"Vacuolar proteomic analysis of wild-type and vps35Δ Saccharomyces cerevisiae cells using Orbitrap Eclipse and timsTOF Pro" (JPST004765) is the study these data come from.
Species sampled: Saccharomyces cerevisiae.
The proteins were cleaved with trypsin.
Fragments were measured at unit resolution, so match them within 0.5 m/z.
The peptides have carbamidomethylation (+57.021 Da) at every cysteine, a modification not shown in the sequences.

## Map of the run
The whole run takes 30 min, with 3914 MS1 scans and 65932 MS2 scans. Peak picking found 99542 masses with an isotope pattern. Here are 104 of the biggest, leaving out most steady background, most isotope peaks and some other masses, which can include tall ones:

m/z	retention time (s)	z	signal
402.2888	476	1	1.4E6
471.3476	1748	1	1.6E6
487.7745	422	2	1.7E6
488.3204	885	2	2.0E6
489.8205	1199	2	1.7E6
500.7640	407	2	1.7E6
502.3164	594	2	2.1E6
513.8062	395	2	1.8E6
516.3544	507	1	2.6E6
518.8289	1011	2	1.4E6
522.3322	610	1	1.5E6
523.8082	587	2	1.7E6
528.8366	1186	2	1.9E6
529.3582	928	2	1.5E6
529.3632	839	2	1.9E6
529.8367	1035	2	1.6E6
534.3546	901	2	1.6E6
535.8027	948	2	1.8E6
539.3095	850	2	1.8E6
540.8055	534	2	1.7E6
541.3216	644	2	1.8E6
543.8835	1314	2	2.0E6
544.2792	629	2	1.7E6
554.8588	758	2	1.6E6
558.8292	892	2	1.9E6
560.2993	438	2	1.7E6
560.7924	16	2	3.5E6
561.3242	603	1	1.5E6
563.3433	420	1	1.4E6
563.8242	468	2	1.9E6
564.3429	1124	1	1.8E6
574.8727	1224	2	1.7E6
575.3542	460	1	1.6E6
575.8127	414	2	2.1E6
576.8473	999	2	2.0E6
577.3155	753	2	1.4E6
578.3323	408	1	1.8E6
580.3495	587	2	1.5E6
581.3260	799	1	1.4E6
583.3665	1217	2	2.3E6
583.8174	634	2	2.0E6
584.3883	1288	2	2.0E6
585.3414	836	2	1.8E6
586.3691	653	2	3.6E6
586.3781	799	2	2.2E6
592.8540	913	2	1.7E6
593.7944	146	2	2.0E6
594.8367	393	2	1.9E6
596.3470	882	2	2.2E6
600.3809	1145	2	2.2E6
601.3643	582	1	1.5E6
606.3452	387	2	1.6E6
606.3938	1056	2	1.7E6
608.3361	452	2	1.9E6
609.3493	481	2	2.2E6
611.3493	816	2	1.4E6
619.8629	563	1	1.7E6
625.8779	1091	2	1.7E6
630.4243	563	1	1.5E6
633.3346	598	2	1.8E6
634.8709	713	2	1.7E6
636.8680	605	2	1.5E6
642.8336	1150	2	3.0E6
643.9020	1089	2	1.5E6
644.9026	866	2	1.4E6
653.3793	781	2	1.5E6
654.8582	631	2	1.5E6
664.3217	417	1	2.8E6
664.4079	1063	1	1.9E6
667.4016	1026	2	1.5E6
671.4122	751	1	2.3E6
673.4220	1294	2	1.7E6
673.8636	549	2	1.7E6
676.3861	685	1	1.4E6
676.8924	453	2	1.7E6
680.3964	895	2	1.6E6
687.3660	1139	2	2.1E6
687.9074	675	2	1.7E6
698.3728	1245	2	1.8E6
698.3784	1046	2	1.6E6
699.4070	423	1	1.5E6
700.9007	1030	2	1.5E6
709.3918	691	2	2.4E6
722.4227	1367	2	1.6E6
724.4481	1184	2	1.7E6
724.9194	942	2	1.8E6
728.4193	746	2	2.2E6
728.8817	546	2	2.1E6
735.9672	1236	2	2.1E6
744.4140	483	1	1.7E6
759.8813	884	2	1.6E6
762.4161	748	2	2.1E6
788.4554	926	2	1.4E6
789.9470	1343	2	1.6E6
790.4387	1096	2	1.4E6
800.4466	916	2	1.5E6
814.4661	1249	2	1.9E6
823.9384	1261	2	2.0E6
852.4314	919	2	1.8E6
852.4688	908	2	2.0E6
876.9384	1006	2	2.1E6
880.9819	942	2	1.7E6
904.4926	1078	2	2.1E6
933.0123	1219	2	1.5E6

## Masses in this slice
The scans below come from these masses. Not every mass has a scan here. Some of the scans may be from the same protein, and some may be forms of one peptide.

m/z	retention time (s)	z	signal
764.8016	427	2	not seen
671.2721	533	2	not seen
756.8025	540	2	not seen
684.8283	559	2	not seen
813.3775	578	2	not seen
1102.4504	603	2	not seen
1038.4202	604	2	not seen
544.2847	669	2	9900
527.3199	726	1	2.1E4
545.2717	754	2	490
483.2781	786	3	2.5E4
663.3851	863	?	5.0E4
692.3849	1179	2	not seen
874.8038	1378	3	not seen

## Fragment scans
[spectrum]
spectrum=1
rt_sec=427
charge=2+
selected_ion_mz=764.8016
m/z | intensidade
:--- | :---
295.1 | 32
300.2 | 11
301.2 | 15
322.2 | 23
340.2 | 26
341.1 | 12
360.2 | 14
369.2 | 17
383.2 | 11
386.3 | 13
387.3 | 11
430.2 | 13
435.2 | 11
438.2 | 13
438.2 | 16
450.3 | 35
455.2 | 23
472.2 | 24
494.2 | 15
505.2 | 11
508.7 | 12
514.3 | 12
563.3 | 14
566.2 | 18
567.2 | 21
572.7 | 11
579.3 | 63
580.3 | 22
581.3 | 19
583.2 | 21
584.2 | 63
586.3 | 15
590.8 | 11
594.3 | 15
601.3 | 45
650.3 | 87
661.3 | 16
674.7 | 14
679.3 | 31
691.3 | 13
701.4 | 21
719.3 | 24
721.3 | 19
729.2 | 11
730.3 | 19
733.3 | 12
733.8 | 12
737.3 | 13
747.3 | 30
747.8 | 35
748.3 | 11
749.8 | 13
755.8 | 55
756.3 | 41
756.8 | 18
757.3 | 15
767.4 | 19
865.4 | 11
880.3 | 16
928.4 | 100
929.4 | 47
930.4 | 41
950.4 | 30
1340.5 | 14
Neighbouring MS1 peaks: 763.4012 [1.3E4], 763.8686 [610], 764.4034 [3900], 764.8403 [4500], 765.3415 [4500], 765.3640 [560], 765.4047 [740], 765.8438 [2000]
Likeliest peptide: GNANDEYDAEQM(ox)R (prob. 99%)
Fragment annotation: y2 at 322.2, y3 at 450.3, y4 at 579.3, y5 at 650.3, y6++ at 383.2, y7 at 928.4, y11++ at 679.3, b5 at 472.2, b6 at 601.3, b9 at 950.4, y11-NH3 at 1340.5, b4-NH3 at 340.2, b5-NH3 at 455.2, b6-H2O at 583.2, b6-NH3 at 584.2, b7-NH3 or y6-H2O at 747.3, prec-H2O++ at 755.8, y4 iso1 at 580.3, y7 iso1 at 929.4

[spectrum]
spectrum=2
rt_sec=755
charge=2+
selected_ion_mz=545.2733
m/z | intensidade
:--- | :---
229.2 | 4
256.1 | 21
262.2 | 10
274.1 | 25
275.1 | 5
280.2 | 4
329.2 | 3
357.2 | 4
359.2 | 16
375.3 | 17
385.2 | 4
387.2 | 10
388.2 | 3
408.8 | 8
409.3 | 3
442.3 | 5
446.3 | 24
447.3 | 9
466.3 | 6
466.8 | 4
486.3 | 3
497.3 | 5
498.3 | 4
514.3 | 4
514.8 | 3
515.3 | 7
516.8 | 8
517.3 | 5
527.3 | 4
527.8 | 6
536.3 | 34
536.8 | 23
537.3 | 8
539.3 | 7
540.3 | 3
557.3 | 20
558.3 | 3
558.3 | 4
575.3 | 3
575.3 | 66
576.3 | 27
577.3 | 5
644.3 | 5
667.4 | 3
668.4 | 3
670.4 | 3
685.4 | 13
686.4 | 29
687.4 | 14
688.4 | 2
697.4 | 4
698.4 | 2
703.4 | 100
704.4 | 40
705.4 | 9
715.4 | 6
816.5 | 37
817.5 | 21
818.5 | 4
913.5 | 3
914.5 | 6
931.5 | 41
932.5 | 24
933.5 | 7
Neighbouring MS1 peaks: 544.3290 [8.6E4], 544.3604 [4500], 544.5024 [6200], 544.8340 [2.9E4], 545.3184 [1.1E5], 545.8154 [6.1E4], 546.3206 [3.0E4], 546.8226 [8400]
Likeliest peptide: GTDLQEALDK (prob. 99%)
Fragment annotation: y2 at 262.2, y3 at 375.3, y4 at 446.3, y5 at 575.3, y6 at 703.4, y7 at 816.5, y7++ at 408.8, y8 at 931.5, y8++ at 466.3, y9++ at 516.8, b3 at 274.1, b4 at 387.2, b5 at 515.3, b6 at 644.3, b7 at 715.4, y3-H2O at 357.2, y5-H2O at 557.3, y6-H2O at 685.4, y6-NH3 at 686.4, y8-H2O at 913.5, y8-NH3 at 914.5, b3-H2O at 256.1, b5-H2O at 497.3, b7-H2O at 697.4, a4 at 359.2, prec-H2O++ at 536.3, b4 iso1 at 388.2, y4 iso1 at 447.3, y5 iso1 at 576.3, y6-NH3 iso1 at 687.4, y6 iso1 at 704.4, y7 iso1 at 817.5, y8 iso1 at 932.5

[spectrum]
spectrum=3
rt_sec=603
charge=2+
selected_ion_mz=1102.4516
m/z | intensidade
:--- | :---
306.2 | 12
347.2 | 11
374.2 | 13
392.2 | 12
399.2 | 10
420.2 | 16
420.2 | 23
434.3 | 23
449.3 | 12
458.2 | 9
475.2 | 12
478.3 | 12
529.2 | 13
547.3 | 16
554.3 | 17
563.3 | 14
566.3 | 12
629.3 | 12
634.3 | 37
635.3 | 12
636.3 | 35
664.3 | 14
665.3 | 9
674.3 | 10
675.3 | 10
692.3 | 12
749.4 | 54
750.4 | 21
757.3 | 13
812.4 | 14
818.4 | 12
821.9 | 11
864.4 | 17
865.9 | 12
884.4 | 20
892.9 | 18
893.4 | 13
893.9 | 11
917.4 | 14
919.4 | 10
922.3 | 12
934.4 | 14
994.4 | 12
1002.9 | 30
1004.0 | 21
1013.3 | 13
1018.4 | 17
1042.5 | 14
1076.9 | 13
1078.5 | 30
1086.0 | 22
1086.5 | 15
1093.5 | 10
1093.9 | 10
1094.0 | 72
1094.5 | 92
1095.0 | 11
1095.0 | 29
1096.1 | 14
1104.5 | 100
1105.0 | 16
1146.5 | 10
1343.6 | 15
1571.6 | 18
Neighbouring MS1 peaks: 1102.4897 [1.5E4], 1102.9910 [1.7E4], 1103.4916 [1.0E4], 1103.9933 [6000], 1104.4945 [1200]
Likeliest peptide: QAGYGSQGNANDEYDAEQMR (prob. 99%)
Fragment annotation: y2 at 306.2, y3 at 434.3, y4 at 563.3, y5 at 634.3, y15++ at 864.4, y16++ at 892.9, y18++ at 1002.9, b4 at 420.2, b7 at 692.3, b10 at 934.4, b6-NH3 at 547.3, b7-H2O at 674.3, b7-NH3 at 675.3, b10-NH3 at 917.4, b12-NH3 at 1146.5, a4 at 392.2, a5 at 449.3, a7 at 664.3, y6 or b8 at 749.4, prec-H2O++ at 1093.5, y5 iso1 at 635.3

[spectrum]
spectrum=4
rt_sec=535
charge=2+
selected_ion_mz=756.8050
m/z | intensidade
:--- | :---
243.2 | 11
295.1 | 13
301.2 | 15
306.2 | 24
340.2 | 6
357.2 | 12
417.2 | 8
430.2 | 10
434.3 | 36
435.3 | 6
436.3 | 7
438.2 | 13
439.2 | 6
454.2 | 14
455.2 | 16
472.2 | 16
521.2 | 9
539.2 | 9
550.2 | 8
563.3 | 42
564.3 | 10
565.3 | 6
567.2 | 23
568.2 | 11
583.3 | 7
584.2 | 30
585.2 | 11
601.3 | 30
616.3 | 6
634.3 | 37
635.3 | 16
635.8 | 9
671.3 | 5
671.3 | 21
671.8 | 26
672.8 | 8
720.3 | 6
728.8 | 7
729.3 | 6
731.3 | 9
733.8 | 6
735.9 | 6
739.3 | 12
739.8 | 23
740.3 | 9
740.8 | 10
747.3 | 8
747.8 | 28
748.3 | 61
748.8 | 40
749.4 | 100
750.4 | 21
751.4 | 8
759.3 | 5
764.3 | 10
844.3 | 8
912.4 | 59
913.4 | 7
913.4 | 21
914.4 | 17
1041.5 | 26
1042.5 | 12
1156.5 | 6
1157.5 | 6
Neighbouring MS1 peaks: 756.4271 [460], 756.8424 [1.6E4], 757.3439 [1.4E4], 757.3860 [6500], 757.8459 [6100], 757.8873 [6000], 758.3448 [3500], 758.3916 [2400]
Against scan 1, the neutral mass is about 15.99 Da lighter. The peaks in common include that scan's b5 and b6. Shifted by that mass: scan 1's y2 to 306.2, y3 to 434.3, y4 to 563.3, y5 to 634.3, y7 to 912.4.
Likeliest peptide: GNANDEYDAEQMR (prob. 99%)
Fragment annotation: y2 at 306.2, y3 at 434.3, y4 at 563.3, y5 at 634.3, y6 at 749.4, y7 at 912.4, y8 at 1041.5, y8++ at 521.2, y9 at 1156.5, y10++ at 635.8, y11++ at 671.3, b3 at 243.2, b4 at 357.2, b5 at 472.2, b6 at 601.3, b7 at 764.3, y3-NH3 at 417.2, y5-H2O at 616.3, y6-H2O at 731.3, b4-NH3 at 340.2, b5-H2O at 454.2, b5-NH3 at 455.2, b6-H2O at 583.3, b6-NH3 at 584.2, b7-NH3 at 747.3, prec-H2O++ at 747.8, y3 iso1 at 435.3, y4 iso1 at 564.3, b6-NH3 iso1 at 585.2, y5 iso1 at 635.3, y6 iso1 at 750.4, y7 iso1 at 913.4, y8 iso1 at 1042.5, y9 iso1 at 1157.5

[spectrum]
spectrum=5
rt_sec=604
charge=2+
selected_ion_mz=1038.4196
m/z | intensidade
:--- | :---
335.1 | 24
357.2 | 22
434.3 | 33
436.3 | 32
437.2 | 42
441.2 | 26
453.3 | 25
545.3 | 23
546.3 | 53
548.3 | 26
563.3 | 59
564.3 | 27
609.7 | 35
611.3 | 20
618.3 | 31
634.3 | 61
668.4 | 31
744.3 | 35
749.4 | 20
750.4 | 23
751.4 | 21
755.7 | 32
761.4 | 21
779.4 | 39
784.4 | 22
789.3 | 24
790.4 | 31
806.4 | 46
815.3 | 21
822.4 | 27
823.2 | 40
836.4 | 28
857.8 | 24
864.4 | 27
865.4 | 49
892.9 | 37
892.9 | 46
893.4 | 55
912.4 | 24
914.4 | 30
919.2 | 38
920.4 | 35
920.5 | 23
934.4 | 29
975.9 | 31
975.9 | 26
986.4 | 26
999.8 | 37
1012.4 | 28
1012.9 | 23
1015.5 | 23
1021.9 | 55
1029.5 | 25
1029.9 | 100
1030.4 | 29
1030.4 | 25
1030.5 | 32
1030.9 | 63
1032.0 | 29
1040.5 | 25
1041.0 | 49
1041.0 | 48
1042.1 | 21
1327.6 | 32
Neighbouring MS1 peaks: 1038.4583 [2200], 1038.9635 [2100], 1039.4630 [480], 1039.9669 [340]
Against scan 3, this peptide measures about 128.06 Da lighter. Shared peaks include that scan's y3, y4, y5, y15++ and y16++. Moved by the same mass: that scan's b7 to 564.3 (b6 here), b10 to 806.4 (b9 here).
Likeliest peptide: AGYGSQGNANDEYDAEQMR (prob. 99%)
Fragment annotation: y3 at 434.3, y4 at 563.3, y5 at 634.3, y6 at 749.4, y7 at 912.4, y15++ at 864.4, y16++ at 892.9, b5 at 436.3, b6 at 564.3, b9 at 806.4, b10 at 920.5, b13 at 1327.6, y4-H2O at 545.3, b6-H2O at 546.3, b9-NH3 at 789.3, prec-H2O++ at 1029.5

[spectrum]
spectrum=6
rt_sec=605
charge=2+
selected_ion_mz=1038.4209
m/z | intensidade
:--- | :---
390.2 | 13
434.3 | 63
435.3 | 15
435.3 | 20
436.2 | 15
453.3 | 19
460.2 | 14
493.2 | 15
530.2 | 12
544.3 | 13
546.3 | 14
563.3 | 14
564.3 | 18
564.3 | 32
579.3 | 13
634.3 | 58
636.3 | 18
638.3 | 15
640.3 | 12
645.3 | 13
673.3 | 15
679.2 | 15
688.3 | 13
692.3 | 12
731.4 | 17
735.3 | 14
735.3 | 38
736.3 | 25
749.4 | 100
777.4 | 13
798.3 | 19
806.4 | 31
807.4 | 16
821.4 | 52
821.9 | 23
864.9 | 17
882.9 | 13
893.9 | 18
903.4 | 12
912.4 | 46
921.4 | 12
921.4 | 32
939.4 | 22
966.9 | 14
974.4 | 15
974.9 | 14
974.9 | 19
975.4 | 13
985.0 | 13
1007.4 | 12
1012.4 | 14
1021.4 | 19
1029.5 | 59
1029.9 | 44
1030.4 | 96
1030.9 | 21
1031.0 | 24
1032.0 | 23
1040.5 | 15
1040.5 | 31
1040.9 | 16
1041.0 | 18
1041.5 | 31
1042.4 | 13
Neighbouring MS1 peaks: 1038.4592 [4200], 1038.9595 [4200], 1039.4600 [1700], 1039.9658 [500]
The same precursor as scan 5 and at about the same time. The peaks in common include that scan's b5, b6, b9, y3, y4, y5, y6 and y7.
Likeliest peptide: AGYGSQGNANDEYDAEQMR (prob. 99%)
Fragment annotation: y3 at 434.3, y4 at 563.3, y5 at 634.3, y6 at 749.4, y7 at 912.4, y8 at 1041.5, y17++ at 974.4, b5 at 436.2, b6 at 564.3, b8 at 735.3, b9 at 806.4, b10-NH3 at 903.4, b6-H2O or y4-NH3 at 546.3, prec-H2O++ at 1029.5, y3 iso1 at 435.3, b9 iso1 at 807.4, y8 iso1 at 1042.4

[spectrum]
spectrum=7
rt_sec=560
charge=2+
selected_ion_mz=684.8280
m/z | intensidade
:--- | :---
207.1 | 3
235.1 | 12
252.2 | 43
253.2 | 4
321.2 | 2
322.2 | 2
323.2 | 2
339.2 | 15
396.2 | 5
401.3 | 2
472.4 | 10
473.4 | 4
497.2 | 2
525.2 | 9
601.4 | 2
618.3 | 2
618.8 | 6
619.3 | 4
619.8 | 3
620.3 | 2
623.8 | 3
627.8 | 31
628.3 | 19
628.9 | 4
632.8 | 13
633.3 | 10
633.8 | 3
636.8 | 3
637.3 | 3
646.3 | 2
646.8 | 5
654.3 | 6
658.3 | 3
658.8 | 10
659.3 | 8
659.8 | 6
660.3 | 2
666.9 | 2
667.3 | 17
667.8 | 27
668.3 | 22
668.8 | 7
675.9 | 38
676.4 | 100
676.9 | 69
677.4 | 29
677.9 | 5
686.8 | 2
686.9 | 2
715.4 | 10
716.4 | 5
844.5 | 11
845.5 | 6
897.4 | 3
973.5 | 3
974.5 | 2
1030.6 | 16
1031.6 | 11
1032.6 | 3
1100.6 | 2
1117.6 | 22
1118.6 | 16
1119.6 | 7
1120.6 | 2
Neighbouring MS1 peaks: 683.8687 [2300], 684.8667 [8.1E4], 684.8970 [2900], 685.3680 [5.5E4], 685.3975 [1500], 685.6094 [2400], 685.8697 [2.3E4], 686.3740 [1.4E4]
Likeliest peptide: NHSGEENEALLR (prob. 99%)
Fragment annotation: y3 at 401.3, y4 at 472.4, y5 at 601.4, y6 at 715.4, y7 at 844.5, y8 at 973.5, y9 at 1030.6, y10 at 1117.6, y11++ at 627.8, b2 at 252.2, b3 at 339.2, b4 at 396.2, b5 at 525.2, b6 at 654.3, b8 at 897.4, y10-NH3 at 1100.6, b2-NH3 at 235.1, b3-H2O at 321.2, b3-NH3 at 322.2, b6-NH3 at 637.3, a5 at 497.2, prec-H2O++ at 675.9, y4 iso1 at 473.4, y6 iso1 at 716.4, y7 iso1 at 845.5, y8 iso1 at 974.5, y9 iso1 at 1031.6, y10 iso1 at 1118.6

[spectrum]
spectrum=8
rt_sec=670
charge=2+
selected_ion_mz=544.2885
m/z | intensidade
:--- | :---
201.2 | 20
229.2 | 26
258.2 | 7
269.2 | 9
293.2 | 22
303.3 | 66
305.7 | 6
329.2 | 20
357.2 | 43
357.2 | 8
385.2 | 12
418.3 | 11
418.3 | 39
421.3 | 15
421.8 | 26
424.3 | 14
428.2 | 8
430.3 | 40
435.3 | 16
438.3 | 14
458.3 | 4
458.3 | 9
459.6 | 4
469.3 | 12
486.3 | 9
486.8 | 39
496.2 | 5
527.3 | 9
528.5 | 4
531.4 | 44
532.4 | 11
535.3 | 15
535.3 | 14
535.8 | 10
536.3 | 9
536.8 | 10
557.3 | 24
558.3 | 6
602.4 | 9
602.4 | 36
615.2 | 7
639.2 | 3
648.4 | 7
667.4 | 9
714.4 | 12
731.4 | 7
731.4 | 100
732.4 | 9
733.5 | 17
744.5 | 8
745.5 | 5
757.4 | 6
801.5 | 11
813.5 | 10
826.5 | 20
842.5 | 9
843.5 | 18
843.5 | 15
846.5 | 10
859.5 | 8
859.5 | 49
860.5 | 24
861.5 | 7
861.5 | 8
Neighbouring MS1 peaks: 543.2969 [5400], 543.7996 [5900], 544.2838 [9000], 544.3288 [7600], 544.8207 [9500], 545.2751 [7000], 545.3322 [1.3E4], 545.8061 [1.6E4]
Likeliest peptide: DLQEALDKR (prob. 99%)
Fragment annotation: y2 at 303.3, y3 at 418.3, y4 at 531.4, y5 at 602.4, y6 at 731.4, y7 at 859.5, y7++ at 430.3, y8++ at 486.8, b2 at 229.2, b3 at 357.2, b4 at 486.3, b5 at 557.3, y6-NH3 at 714.4, y7-NH3 at 842.5, b4-NH3 at 469.3, a2 at 201.2, a3 at 329.2, a4 at 458.3, a7 at 757.4, prec-H2O++ at 535.3, y4 iso1 at 532.4, b5 iso1 at 558.3, y6 iso1 at 732.4, y7 iso1 at 860.5

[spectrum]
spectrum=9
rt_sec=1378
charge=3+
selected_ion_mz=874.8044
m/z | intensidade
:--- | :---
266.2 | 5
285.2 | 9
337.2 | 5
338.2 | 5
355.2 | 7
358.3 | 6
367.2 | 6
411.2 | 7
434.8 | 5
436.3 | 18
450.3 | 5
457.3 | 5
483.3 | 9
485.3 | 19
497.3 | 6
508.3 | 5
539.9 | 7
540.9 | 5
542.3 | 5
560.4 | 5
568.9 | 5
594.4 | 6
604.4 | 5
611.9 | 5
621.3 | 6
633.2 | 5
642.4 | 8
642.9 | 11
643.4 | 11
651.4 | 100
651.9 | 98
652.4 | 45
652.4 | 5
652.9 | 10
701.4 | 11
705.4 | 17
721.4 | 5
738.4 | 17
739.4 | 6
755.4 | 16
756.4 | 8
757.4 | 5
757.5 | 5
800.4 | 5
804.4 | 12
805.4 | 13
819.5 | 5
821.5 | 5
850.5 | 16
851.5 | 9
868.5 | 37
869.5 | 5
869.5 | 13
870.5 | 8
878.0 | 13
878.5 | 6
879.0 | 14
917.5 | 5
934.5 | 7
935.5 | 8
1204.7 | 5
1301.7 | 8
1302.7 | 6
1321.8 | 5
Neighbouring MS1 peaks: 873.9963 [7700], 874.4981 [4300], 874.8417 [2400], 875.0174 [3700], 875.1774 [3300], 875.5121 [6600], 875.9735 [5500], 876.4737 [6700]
Likeliest peptide: ASLNVGNVLPLGSVPEGTIVSNVEEK (prob. 90%)
Fragment annotation: y6 at 705.4, y7 at 804.4, y8 at 917.5, y12 at 1301.7, y12++ at 651.4, y17++ at 878.0, y18++ at 934.5, b5 at 485.3, b6 at 542.3, b8 at 755.4, b9 at 868.5, b10++ at 483.3, b13++ at 611.9, b14 at 1321.8, b8-NH3 at 738.4, b9-H2O at 850.5, a4 at 358.3, a5 at 457.3, b8-NH3 iso1 at 739.4, b8 iso1 at 756.4, b9 iso1 at 869.5, y12 iso1 at 1302.7

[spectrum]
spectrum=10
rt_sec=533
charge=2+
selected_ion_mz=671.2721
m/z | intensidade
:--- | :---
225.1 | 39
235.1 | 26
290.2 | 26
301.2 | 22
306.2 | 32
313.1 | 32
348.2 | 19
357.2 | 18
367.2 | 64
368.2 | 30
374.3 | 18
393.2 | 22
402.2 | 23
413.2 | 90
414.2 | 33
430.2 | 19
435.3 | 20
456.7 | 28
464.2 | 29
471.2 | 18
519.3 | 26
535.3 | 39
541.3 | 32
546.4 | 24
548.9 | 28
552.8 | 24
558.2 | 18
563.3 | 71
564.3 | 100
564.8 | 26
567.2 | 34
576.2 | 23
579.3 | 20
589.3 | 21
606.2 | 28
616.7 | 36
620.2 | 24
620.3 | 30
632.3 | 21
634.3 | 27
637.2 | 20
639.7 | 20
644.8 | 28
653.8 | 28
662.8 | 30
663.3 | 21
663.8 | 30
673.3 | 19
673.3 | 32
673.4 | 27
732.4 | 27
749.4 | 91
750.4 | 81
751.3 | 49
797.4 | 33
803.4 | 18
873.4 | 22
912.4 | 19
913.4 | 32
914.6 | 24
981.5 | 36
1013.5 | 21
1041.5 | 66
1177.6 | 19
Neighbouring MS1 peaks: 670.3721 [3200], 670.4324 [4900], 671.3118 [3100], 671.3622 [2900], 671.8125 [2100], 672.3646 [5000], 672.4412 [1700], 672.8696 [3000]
Relative to scan 4, this peptide measures about 171.07 Da lighter. Shared peaks include that scan's y2, y4, y5, y6, y7 and y8. Moved by the same mass: scan 4's b5 to 301.2 (b3 here), b6 to 430.2 (b4 here).
Likeliest peptide: ANDEYDAEQMR (prob. 99%)
Fragment annotation: y2 at 306.2, y4 at 563.3, y5 at 634.3, y6 at 749.4, y7 at 912.4, y7++ at 456.7, y8 at 1041.5, b3 at 301.2, b4 at 430.2, y6-NH3 at 732.4, b4-NH3 at 413.2, b5-NH3 at 576.2, a4 at 402.2, b4-NH3 iso1 at 414.2

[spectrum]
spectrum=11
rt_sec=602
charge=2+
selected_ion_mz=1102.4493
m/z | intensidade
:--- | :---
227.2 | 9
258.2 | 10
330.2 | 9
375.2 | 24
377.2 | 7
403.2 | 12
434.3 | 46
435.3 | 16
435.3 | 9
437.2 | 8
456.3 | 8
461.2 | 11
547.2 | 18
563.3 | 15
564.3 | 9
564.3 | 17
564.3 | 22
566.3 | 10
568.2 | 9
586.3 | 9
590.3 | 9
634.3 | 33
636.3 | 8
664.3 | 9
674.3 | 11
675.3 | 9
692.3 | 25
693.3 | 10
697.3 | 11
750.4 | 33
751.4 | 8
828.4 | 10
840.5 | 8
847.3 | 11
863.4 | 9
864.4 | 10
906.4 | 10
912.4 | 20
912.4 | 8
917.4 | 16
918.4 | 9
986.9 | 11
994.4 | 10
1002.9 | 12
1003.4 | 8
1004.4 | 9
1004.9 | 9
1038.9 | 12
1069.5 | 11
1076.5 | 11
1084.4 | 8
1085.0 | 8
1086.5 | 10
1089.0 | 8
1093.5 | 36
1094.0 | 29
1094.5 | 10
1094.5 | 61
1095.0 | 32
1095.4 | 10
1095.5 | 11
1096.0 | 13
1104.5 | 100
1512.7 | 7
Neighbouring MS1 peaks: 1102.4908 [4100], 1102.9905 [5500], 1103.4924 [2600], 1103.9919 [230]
The same precursor as scan 3 and at about the same time. Recurring here: scan 3's b7, y3, y4, y5, y15++ and y18++.
Likeliest peptide: QAGYGSQGNANDEYDAEQMR (prob. 90%)
Fragment annotation: y3 at 434.3, y4 at 563.3, y5 at 634.3, y7 at 912.4, y13 at 1512.7, y15++ at 864.4, y18++ at 1002.9, b6 at 564.3, b7 at 692.3, b9 at 863.4, b4-NH3 at 403.2, b6-NH3 at 547.2, b7-H2O at 674.3, b10-NH3 at 917.4, a7 at 664.3, a10 at 906.4, prec-H2O++ at 1093.5, y3 iso1 at 435.3, b7 iso1 at 693.3, b10-NH3 iso1 at 918.4

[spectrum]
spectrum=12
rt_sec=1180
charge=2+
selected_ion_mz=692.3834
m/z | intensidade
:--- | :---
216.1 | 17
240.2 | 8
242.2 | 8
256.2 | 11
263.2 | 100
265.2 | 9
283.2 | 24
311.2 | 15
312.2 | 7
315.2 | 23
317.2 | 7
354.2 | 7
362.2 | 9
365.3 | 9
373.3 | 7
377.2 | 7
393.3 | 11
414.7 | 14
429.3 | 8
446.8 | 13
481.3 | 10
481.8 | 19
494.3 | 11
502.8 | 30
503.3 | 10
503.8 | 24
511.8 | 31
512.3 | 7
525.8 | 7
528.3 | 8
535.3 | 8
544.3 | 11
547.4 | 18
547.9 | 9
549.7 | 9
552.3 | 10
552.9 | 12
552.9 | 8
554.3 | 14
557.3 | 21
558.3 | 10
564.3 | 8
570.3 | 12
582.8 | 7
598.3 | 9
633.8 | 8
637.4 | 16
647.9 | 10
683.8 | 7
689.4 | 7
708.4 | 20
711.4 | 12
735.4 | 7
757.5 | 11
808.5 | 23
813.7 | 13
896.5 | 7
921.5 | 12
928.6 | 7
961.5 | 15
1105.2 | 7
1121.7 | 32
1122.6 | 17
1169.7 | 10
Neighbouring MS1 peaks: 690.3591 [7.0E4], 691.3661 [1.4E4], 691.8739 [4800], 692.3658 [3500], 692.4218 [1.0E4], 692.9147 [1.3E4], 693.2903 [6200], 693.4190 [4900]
Likeliest peptide: SQVNKPGPLTVPF (prob. 99%)
Fragment annotation: y2 at 263.2, y3 at 362.2, y10++ at 535.3, b2 at 216.1, b3 at 315.2, b4 at 429.3, b5 at 557.3, b7 at 711.4, b8 at 808.5, b9 at 921.5, b10++ at 511.8, b11 at 1121.7, b6-NH3 at 637.4, b11 iso1 at 1122.6

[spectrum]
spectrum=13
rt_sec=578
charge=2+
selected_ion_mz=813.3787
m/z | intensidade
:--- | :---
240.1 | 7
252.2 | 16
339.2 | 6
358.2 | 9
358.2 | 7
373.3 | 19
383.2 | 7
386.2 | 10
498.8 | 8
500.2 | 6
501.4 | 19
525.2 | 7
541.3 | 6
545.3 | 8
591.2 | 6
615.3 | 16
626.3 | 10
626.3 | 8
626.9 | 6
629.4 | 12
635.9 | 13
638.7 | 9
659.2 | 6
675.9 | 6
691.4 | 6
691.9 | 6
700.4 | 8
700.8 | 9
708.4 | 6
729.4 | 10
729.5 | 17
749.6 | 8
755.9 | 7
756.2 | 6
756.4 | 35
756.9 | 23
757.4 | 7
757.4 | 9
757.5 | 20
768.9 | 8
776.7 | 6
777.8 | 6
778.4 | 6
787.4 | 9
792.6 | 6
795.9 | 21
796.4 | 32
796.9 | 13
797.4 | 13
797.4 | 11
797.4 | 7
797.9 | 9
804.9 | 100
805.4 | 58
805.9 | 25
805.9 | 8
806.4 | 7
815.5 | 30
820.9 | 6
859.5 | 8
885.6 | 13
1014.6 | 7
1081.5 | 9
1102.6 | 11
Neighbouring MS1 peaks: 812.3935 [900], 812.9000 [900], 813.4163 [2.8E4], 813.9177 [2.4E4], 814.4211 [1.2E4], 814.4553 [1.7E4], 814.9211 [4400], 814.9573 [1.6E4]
Relative to scan 7, this peptide measures about 257.10 Da heavier. Recurring here: scan 7's b2, b3 and b5. Shifted by that mass, divided by the ion's charge: that scan's y4 to 729.5 (y6 here), y11++ to 756.4 (y13++ here).
Likeliest peptide: NHSGEENEALLREQ (prob. 99%)
Fragment annotation: y4 at 545.3, y6 at 729.5, y13++ at 756.4, b2 at 252.2, b3 at 339.2, b5 at 525.2, b10 at 1081.5, a6 at 626.3

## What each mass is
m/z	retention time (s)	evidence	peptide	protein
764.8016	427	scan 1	GNANDEYDAEQM(ox)R	MEH1
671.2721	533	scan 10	ANDEYDAEQMR	MEH1
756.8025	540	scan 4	GNANDEYDAEQMR	MEH1
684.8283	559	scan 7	NHSGEENEALLR	MEH1
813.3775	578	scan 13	NHSGEENEALLREQ	MEH1
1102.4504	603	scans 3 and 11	QAGYGSQGNANDEYDAEQMR	MEH1
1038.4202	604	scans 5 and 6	AGYGSQGNANDEYDAEQMR	MEH1
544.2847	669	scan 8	DLQEALDKR	MEH1
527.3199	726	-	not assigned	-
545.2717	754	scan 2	GTDLQEALDK	MEH1
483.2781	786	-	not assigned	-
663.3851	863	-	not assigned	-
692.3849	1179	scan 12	SQVNKPGPLTVPF	MEH1
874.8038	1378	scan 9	ASLNVGNVLPLGSVPEGTIVSNVEEK	RPL2B

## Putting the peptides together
- Scans 1, 2, 3, 4, 5, 6, 7, 8, 10, 11, 12 and 13: 9 peptides of Protein MEH1 (MEH1, Q02205). These scans cover residues 10-43, 86-96 and 172-184 of its 184 residues.